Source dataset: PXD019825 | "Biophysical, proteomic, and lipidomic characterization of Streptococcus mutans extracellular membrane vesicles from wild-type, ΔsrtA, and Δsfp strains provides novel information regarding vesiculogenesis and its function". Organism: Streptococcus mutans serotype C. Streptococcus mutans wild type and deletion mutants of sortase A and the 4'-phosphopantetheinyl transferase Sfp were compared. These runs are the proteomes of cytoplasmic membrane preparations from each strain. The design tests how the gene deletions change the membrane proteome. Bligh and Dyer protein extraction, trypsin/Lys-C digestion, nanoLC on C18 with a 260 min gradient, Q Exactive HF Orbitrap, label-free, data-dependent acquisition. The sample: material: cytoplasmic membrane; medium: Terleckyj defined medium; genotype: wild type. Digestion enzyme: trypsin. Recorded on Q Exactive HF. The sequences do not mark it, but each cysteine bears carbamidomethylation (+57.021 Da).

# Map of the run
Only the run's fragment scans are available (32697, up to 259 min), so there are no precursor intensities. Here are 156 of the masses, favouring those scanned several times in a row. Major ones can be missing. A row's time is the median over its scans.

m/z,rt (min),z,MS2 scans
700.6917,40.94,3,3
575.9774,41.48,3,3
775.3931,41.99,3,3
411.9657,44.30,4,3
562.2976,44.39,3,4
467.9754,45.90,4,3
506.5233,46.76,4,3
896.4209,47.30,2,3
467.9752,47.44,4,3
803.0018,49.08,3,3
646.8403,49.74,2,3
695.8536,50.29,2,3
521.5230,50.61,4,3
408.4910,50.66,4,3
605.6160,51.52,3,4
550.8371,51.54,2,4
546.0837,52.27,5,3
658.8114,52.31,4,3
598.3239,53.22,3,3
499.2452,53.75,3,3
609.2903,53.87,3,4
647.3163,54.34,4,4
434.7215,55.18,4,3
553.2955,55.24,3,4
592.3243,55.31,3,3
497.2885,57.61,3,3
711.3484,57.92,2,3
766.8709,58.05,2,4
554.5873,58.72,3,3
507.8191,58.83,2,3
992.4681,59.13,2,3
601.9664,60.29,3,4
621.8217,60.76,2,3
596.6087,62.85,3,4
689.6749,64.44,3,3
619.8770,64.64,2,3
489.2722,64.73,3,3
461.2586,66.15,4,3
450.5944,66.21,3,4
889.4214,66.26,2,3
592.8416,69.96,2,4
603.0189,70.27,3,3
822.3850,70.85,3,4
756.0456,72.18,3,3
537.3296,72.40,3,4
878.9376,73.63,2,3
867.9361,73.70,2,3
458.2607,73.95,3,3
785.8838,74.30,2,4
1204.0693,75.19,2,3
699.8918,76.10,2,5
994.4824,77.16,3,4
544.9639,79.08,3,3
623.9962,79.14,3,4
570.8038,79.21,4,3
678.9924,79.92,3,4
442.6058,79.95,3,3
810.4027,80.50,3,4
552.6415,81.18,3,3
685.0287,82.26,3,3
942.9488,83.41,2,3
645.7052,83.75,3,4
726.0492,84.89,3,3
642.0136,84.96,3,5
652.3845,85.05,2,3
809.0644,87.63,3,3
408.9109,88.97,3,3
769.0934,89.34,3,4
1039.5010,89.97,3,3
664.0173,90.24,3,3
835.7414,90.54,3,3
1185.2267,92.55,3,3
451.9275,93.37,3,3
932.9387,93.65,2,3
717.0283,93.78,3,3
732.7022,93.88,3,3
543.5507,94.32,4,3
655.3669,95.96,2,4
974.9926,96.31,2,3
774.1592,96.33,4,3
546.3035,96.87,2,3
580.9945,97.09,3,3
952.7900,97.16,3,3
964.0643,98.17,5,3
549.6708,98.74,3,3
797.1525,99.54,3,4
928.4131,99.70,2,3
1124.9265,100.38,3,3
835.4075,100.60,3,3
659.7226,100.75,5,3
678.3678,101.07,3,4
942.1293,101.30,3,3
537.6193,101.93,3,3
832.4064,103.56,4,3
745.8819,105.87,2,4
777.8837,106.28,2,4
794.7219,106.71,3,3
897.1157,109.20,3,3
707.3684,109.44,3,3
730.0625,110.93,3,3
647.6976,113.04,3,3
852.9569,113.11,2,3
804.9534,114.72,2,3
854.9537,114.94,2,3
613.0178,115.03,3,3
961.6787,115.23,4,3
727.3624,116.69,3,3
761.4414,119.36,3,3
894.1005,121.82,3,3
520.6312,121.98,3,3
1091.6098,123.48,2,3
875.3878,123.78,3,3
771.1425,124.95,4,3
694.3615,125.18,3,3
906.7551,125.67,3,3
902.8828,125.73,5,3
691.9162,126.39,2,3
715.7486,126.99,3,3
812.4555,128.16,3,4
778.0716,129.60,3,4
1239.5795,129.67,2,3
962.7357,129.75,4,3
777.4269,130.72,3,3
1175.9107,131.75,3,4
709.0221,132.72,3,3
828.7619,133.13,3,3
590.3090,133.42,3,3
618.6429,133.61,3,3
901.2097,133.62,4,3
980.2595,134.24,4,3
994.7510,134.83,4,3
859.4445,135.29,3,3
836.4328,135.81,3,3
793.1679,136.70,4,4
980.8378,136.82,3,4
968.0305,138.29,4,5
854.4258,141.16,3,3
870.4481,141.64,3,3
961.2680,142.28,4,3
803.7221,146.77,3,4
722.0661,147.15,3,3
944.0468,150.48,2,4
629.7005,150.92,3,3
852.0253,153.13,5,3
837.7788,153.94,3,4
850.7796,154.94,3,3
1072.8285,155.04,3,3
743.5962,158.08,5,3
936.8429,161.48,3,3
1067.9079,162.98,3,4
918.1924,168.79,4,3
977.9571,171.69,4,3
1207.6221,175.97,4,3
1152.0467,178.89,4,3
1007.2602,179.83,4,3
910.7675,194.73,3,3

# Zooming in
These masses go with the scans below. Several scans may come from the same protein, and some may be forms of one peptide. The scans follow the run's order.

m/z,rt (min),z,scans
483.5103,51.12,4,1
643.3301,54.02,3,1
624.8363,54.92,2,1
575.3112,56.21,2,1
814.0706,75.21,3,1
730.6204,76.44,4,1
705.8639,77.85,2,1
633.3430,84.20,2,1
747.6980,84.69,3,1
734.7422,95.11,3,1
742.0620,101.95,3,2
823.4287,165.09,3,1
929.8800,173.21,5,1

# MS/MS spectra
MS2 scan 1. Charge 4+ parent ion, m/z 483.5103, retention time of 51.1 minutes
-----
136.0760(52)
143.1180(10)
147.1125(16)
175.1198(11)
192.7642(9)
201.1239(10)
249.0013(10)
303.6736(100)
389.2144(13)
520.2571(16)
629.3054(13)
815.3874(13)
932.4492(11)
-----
Annotated peaks: y1 (147.1125), y5 (629.3054), y6 (815.3874), imm Y (136.0760)
Call: LKVNEAGIYKWHDMVK
How sure: 60%

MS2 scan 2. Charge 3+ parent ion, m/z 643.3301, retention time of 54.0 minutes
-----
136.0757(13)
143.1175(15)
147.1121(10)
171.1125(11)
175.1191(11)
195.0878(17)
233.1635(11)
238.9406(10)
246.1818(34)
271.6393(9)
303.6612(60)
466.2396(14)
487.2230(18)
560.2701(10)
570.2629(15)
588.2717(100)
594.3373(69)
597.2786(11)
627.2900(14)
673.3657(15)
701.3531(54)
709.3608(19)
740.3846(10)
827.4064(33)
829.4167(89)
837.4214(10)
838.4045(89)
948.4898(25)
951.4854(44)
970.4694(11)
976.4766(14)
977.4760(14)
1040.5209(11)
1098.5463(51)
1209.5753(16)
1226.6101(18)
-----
Annotated peaks: y1 (147.1121), y4 (594.3373), y5 (709.3608), y6 (838.4045), y7 (951.4854), y8 (1098.5463), y9 (1226.6101), b4 (487.2230), b5 (588.2717), b6 (701.3531), b7 (829.4167), b8 (976.4766), y9-17 (1209.5753), b5-18 (570.2629), a8 (948.4898), imm Y (136.0757), b8 13C (977.4760)
Call: RDTNTLQFIEDYRQK selected as M+1
How sure: 99%

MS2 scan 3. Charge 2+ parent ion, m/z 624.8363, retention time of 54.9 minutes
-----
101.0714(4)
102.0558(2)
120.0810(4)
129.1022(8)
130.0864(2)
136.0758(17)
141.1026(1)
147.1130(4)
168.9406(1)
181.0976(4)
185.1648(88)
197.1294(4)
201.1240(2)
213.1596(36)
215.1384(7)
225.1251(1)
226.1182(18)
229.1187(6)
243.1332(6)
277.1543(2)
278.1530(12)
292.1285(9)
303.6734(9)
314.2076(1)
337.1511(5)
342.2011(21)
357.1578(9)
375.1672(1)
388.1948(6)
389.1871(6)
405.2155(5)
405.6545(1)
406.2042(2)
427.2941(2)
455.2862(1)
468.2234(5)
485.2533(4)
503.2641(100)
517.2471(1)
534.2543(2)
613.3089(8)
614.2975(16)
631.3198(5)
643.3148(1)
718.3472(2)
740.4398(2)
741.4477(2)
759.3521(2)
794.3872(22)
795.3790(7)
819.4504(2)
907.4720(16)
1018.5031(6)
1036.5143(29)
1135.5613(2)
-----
Annotated peaks: y1 (147.1130), y2 (278.1530), y4 (503.2641), y5 (631.3198), y6 (794.3872), y7 (907.4720), y8 (1036.5143), b2 (213.1596), b3 (342.2011), b4 (455.2862), y1-18 (129.1022), y1-17 (130.0864), y3-17 (389.1871), y4-18 (485.2533), y5-17 (614.2975), y8-18 (1018.5031), a2 (185.1648), a3 (314.2076), a4 (427.2941), VE-28 internal (201.1240), EL-28 internal (215.1384), EL-18 internal (225.1251), QP internal (226.1182), VE internal (229.1187), EL internal (243.1332), LY internal (277.1543), YQ internal (292.1285), PQM internal (357.1578), LYQ internal (405.2155), ELYQ internal (534.2543), imm Q (101.0714), imm E (102.0558), imm Y (136.0758)
Call: LVELYQPQMK
How sure: 99%

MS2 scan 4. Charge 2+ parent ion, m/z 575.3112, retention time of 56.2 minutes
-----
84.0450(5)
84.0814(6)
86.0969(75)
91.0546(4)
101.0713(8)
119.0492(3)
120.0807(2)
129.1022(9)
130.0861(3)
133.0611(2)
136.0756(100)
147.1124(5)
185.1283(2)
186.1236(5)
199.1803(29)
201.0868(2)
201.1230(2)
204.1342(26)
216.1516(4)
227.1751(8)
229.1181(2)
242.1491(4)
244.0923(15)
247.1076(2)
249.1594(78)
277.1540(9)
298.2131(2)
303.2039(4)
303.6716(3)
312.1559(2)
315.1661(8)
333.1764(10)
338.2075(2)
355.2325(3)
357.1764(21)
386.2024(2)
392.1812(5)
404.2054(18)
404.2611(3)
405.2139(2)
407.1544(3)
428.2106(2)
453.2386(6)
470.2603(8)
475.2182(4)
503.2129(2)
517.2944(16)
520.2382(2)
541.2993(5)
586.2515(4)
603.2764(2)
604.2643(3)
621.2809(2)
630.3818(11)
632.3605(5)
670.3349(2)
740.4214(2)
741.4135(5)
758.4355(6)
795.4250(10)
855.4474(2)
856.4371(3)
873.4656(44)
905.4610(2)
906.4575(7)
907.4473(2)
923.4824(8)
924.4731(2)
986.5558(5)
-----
Annotated peaks: y1 (147.1124), y2 (204.1342), y3 (333.1764), y5 (517.2944), y6 (630.3818), y7 (758.4355), y8 (873.4656), y9 (986.5558), b2 (277.1540), b3 (392.1812), b4 (520.2382), y1-18 (129.1022), y1-17 (130.0861), y2-18 (186.1236), y3-18 (315.1661), y4-18 (386.2024), y7-18 (740.4214), y7-17 (741.4135), y8-18 (855.4474), y8-17 (856.4371), b4-17 (503.2129), a2 (249.1594), LA internal (185.1283), AE internal (201.0868), ID-28 internal (201.1230), ID internal (229.1181), QL internal (242.1491), DQ internal (244.0923), LLA internal (298.2131), IDQ internal (357.1764), IDQL internal (470.2603), imm E-18 (84.0450), imm K-17 (84.0814), imm L/I (86.0969), imm Q (101.0713), imm Y (136.0756)
Call: YIDQLLAEGK
How sure: 99%
Probably co-isolated: LIQYDITVGK/2 at m/z 575.33, with b2 (227.1751), y3 (303.2039), b3 (355.2325), y6 (632.3605), y7 (795.4250), y8 (923.4824)

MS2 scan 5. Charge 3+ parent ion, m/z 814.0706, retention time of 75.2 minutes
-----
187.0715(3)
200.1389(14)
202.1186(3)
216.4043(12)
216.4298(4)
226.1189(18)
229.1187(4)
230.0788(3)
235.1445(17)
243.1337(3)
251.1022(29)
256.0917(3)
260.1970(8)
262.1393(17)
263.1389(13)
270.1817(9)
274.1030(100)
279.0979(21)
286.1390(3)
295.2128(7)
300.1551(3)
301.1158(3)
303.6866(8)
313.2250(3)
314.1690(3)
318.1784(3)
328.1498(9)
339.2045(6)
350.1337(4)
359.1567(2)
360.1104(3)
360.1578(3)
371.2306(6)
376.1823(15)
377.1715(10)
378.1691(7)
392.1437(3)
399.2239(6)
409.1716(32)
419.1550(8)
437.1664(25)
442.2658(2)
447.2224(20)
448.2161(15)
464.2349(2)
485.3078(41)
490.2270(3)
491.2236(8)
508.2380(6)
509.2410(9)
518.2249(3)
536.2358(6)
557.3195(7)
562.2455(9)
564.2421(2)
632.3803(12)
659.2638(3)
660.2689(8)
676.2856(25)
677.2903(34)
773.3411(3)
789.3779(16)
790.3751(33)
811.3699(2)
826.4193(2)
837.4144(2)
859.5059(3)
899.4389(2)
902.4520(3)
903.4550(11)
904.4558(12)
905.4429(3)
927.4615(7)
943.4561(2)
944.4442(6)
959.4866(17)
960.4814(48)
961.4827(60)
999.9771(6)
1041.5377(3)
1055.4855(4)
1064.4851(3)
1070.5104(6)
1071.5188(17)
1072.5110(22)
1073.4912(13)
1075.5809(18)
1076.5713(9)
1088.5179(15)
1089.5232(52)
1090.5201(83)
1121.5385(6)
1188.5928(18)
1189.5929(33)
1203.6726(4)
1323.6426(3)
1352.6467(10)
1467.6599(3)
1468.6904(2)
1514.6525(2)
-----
Annotated peaks: y2 (260.1970), y4 (485.3078), y5 (632.3803), y7 (859.5059), y9 (1075.5809), y10 (1203.6726), y17^2 (999.9771), y18^2 (1064.4851), b2 (200.1389), b3 (313.2250), b4 (442.2658), y3-17 (371.2306), y18-18^2 (1055.4855), b3-18 (295.2128)
Call: AKLEAMSDEDFKSENIFPQIK
How sure: 90%

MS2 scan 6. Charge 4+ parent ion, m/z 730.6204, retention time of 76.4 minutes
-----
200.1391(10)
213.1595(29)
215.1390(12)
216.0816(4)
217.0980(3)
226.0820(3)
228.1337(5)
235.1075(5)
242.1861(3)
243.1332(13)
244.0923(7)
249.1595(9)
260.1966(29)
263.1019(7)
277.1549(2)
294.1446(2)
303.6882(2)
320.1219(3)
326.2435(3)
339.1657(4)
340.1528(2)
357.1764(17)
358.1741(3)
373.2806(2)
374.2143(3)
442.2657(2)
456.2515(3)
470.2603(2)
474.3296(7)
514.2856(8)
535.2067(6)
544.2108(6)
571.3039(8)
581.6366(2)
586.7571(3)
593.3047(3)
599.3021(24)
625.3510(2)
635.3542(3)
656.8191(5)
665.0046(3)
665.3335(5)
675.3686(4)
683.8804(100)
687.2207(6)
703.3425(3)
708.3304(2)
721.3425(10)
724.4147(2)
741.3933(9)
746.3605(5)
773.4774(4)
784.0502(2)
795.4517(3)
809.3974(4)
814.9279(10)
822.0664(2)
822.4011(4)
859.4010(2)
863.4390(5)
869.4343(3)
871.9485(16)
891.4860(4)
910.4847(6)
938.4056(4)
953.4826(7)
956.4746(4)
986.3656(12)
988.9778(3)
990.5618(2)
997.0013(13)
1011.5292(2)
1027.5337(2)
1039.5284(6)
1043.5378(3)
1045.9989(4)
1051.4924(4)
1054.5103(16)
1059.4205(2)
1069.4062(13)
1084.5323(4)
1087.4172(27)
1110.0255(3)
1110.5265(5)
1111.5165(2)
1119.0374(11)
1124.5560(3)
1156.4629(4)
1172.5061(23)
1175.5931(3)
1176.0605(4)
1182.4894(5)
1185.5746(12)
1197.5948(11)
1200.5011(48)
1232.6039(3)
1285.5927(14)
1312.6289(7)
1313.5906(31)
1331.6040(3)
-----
Annotated peaks: none
Call: unknown

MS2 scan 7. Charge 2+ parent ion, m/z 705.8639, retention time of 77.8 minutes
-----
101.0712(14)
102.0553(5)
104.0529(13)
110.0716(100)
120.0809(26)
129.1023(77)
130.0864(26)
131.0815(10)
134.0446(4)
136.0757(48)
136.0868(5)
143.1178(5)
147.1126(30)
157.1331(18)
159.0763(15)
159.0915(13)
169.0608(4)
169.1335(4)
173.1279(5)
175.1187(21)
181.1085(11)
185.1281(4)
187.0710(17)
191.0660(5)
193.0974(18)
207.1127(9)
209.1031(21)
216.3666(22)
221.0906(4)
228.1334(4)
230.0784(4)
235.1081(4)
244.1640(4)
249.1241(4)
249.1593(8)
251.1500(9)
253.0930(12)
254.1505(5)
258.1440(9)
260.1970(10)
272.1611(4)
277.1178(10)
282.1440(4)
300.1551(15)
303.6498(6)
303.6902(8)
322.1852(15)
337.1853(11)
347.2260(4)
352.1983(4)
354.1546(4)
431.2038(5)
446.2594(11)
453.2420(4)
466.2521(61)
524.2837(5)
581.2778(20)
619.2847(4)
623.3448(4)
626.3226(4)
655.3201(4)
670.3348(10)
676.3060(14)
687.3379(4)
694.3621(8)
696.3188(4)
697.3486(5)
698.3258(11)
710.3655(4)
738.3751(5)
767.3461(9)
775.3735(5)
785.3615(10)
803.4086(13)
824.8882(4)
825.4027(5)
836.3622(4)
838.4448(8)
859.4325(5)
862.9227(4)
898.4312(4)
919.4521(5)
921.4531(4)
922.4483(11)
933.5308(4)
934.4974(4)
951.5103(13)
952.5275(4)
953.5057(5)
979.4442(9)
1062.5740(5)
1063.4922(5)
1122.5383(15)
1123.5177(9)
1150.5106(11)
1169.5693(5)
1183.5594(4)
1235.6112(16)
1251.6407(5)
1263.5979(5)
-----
Annotated peaks: y1 (147.1126), y4 (446.2594), y8 (933.5308), y9 (1062.5740), b2 (221.0906), y1-18 (129.1023), y1-17 (130.0864), y2-18 (258.1440), a2 (193.0974), precursor-17^2 (697.3486), imm Q (101.0712), imm E (102.0553), imm F (120.0809), imm Y (136.0757)
Call: GYQENIFLGIEK
How sure: 90%

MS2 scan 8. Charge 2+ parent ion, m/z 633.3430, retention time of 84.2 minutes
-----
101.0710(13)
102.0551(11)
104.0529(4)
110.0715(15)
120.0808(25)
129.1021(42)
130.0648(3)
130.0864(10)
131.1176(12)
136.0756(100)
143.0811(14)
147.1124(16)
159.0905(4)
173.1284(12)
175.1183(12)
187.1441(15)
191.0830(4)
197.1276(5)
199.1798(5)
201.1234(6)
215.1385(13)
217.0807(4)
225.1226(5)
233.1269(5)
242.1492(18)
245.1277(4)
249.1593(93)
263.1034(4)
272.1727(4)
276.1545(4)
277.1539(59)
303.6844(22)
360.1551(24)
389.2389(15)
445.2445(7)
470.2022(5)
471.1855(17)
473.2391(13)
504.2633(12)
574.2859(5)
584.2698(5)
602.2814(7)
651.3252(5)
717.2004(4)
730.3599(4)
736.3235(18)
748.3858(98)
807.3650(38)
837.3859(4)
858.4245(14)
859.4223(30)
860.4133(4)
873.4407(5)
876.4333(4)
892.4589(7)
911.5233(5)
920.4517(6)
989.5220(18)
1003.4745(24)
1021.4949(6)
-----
Annotated peaks: y1 (147.1124), y2 (276.1545), y3 (389.2389), y4 (504.2633), y5 (651.3252), y6 (748.3858), y7 (876.4333), y8 (989.5220), b2 (277.1539), y1-18 (129.1021), y1-17 (130.0864), y7-18 (858.4245), b7-18 (859.4223), b7-17 (860.4133), a2 (249.1593), IQ internal (242.1492), PF internal (245.1277), FD internal (263.1034), PFD internal (360.1551), PFDL internal (473.2391), PFDLE internal (602.2814), imm Q (101.0710), imm E (102.0551), imm F (120.0808), imm Y (136.0756)
Call: YLIQPFDLEK
How sure: 99%

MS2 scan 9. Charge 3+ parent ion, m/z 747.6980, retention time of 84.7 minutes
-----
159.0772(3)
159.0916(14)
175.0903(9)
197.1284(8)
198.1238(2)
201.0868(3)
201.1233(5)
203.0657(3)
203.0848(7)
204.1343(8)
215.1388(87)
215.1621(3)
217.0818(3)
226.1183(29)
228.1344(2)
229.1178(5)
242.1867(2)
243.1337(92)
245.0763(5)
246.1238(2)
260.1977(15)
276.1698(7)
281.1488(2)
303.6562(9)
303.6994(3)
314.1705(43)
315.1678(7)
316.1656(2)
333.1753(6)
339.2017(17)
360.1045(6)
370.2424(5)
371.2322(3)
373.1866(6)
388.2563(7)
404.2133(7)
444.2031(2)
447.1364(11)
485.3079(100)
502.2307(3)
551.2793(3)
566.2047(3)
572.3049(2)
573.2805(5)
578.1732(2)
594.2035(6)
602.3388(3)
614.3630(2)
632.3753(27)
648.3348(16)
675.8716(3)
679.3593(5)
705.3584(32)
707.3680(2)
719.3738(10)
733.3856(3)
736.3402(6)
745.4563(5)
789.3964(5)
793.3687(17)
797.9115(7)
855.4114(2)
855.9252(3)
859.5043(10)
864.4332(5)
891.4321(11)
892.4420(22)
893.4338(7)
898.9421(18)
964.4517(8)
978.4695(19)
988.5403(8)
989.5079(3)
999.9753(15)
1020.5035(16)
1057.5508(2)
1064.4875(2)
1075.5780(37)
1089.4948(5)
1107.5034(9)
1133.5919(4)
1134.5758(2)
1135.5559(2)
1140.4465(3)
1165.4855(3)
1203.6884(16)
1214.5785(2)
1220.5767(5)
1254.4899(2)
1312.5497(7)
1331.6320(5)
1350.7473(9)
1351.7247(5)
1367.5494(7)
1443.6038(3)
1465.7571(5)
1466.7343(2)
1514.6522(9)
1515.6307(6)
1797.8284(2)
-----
Compared with scan 5, the neutral mass is about 199.12 Da lighter. The peaks in common include scan 5's y2, y4, y5, y7, y9, y10, y17^2 and y18^2.
Annotated peaks: y2 (260.1977), y3 (388.2563), y4 (485.3079), y5 (632.3753), y6 (745.4563), y7 (859.5043), y8 (988.5403), y9 (1075.5780), y10 (1203.6884), y10^2 (602.3388), y11 (1350.7473), y11^2 (675.8716), y12 (1465.7571), y12^2 (733.3856), y13^2 (797.9115), y14^2 (855.4114), y15^2 (898.9421), y16^2 (964.4517), y17^2 (999.9753), y18^2 (1064.4875), b2 (243.1337), b3 (314.1705), y2-18 (242.1867), y3-18 (370.2424), y3-17 (371.2322), y9-18 (1057.5508), y13-17^2 (789.3964), a2 (215.1388), AM-28 internal (175.0903), PQ-28 internal (198.1238), EA internal (201.0868), SD internal (203.0657), AM internal (203.0848), SE internal (217.0818), PQ internal (226.1183), NI internal (228.1344), DE internal (245.0763), FK internal (276.1698), PQI internal (339.2017), DED internal (360.1045), FPQ internal (373.1866), SDED internal (447.1364)
Call: LEAMSDEDFKSENIFPQIK
How sure: 99%
Probably co-isolated: KVSEEYGVQLESWGPFAEGK/3 at m/z 747.37, with y2 (204.1343), y3 (333.1753), y4 (404.2133), y5 (551.2793), y6 (648.3348), y7 (705.3584), b7 (793.3687), y8 (891.4321), b8 (892.4420), y9 (978.4695), b9 (1020.5035), y10 (1107.5034)

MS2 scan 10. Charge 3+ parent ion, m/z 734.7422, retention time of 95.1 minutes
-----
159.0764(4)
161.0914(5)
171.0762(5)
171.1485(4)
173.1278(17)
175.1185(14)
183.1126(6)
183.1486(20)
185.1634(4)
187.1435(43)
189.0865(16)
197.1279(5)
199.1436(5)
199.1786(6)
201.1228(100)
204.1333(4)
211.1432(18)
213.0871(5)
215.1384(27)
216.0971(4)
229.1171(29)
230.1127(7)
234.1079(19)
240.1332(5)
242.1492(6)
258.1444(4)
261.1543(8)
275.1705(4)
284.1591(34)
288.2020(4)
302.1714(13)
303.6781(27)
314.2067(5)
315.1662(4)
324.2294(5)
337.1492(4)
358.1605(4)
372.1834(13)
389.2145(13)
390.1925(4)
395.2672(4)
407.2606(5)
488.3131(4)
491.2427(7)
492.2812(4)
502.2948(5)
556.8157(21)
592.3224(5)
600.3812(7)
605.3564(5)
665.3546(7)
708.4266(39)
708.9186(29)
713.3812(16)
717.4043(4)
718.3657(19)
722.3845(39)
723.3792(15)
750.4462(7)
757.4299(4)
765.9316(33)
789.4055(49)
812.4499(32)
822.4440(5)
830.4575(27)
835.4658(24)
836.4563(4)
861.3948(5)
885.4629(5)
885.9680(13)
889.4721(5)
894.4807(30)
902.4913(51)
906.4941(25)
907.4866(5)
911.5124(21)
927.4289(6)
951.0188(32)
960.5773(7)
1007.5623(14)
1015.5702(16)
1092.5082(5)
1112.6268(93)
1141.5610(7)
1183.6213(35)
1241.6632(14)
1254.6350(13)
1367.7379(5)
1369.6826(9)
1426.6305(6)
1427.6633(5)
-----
Annotated peaks: y2 (275.1705), y3 (389.2145), y4 (502.2948), y5 (665.3546), y6 (722.3845), y7 (835.4658), y8 (906.4941), b3 (315.1662), b7 (713.3812), b8 (812.4499), b9 (911.5124), b13 (1183.6213), b13^2 (592.3224), b15 (1367.7379), y2-17 (258.1444), y3-17 (372.1834), y8-17 (889.4721), b9-17 (894.4807), TGG internal (216.0971), GLA internal (242.1492)
Call: KGEVGELVVTGGGLAIGYLNQK
How sure: 99%
Probably co-isolated: DIEPLLANLTENK/2 at m/z 735.39, with b2 (229.1171), y2 (261.1543), b3 (358.1605), y4 (491.2427), y6 (718.3657), y7 (789.4055), y8 (902.4913), y9 (1015.5702), y10 (1112.6268), y11 (1241.6632)

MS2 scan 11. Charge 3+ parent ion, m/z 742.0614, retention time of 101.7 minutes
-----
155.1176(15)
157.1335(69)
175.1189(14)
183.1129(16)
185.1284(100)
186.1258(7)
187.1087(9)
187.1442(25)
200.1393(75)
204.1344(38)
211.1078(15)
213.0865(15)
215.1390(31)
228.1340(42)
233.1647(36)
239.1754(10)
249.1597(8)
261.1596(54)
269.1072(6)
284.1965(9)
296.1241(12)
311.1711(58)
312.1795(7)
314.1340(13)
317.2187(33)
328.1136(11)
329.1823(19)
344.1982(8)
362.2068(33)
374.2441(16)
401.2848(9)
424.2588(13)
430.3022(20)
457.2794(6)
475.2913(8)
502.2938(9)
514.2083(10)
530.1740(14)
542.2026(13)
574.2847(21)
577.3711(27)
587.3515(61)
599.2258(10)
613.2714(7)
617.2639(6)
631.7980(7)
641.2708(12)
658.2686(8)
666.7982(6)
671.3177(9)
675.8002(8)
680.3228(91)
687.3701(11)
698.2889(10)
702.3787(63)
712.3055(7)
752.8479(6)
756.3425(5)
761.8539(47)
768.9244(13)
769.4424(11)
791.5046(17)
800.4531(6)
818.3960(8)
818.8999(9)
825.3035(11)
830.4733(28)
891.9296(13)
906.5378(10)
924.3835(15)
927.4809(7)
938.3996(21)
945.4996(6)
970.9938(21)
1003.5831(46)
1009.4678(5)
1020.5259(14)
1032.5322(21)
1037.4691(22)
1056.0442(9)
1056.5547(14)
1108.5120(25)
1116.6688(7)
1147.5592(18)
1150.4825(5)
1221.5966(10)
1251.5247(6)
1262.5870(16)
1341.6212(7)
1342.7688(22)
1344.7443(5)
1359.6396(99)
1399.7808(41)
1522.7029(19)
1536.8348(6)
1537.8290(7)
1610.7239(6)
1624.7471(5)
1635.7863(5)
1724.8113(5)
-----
Annotated peaks: y2 (204.1344), y3 (317.2187), y4 (430.3022), y5 (577.3711), y7 (791.5046), y8 (906.5378), y9 (1003.5831), y9^2 (502.2938), y10 (1116.6688), y12 (1342.7688), y13 (1399.7808), y14 (1536.8348), y14^2 (768.9244), y17^2 (927.4809), y18^2 (970.9938), y19^2 (1020.5259), y20^2 (1056.0442), b2 (185.1284), b3 (284.1965), b11 (1108.5120), b12 (1221.5966), y2-18 (186.1258), y2-17 (187.1087), a2 (157.1335), PDT-18 internal (296.1241), PDT internal (314.1340), TIF-18 internal (344.1982), TIF internal (362.2068), IFL internal (374.2441), TIFL internal (475.2913), PDTIF internal (574.2847), PDTIFL internal (687.3701), y20^2 13C (1056.5547), y14 13C (1537.8290)
Call: IAVSGEMHGPELPDTIFLLGK
How sure: 99%

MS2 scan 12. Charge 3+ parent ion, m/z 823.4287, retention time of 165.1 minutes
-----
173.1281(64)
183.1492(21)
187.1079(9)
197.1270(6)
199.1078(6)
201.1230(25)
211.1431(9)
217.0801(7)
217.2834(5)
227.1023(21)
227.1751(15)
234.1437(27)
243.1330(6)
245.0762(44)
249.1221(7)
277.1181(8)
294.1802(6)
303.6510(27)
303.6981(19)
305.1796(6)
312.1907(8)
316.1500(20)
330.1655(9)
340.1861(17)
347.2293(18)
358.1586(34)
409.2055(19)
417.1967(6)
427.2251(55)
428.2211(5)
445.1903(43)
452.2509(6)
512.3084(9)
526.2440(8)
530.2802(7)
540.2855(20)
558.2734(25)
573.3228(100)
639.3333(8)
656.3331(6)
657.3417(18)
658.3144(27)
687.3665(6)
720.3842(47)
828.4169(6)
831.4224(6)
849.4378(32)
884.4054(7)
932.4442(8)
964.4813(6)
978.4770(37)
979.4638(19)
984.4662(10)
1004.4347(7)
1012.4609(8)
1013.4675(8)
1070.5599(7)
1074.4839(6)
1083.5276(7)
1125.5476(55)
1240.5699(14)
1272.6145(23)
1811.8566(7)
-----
Annotated peaks: y2 (234.1437), y3 (347.2293), y5 (573.3228), y6 (720.3842), y7 (849.4378), y8 (978.4770), y9 (1125.5476), y10 (1272.6145), b2 (201.1230), b3 (316.1500), b4 (445.1903), b5 (558.2734), b6 (657.3417), y7-18 (831.4224), b6-18 (639.3333), a2 (173.1281), a4 (417.1967), a5 (530.2802), PL-28 internal (183.1492), VP internal (197.1270), PE-28 internal (199.1078), PL internal (211.1431), TD internal (217.0801), PE internal (227.1023), EI internal (243.1330), DE internal (245.0762), FE-28 internal (249.1221), FE internal (277.1181), PLT-18 internal (294.1802), PLT internal (312.1907), LTD internal (330.1655), PEL internal (340.1861), IDE internal (358.1586), PLTDLF internal (687.3665)
Call: SIDEIVPLTDLFFEEFPELSK
How sure: 90%

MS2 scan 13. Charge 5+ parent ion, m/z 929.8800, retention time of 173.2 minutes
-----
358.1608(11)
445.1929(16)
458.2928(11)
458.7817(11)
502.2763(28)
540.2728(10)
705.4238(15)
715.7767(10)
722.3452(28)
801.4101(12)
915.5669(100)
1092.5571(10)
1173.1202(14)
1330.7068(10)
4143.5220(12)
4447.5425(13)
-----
Annotated peaks: y6 (705.4238), y8 (915.5669), y8^2 (458.2928), b4 (445.1929), b5-18 (540.2728), IDE internal (358.1608)
Call: SIDEIVPLTDLFFEEFPELSKEEKEFMTGETVPIVLQAFK
How sure: 60%

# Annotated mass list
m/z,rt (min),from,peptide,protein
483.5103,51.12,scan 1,LKVNEAGIYKWHDMVK (uncertain),"gltX, if the peptide is right"
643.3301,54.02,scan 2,RDTNTLQFIEDYRQK selected as M+1,gltX
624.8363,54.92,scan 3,LVELYQPQMK,gltX
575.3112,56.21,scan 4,YIDQLLAEGK,gltX
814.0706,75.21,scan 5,AKLEAMSDEDFKSENIFPQIK,gltX
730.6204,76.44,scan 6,unknown,-
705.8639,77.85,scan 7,GYQENIFLGIEK,bacA2
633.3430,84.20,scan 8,YLIQPFDLEK,bacA2
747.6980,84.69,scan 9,LEAMSDEDFKSENIFPQIK,gltX
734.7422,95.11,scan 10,KGEVGELVVTGGGLAIGYLNQK,bacA2
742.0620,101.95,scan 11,IAVSGEMHGPELPDTIFLLGK,gltX
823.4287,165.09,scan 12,SIDEIVPLTDLFFEEFPELSK,a variant or close relative of gltX
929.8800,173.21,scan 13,SIDEIVPLTDLFFEEFPELSKEEKEFMTGETVPIVLQAFK (uncertain),"a variant or close relative of gltX, if the peptide is right"

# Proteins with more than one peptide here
- Scans 2, 3, 4, 5, 9, 11 and 12: 7 peptides of Glutamate--tRNA ligase (gltX, Q8DVX9) or of its close relatives. Scans 1 and 13 may belong here too.
- Scans 7, 8 and 10: 3 peptides of Surfactin synthetase (bacA2, Q8DTJ7). These scans cover residues 350-371, 702-711 and 794-805 of its 1628 residues.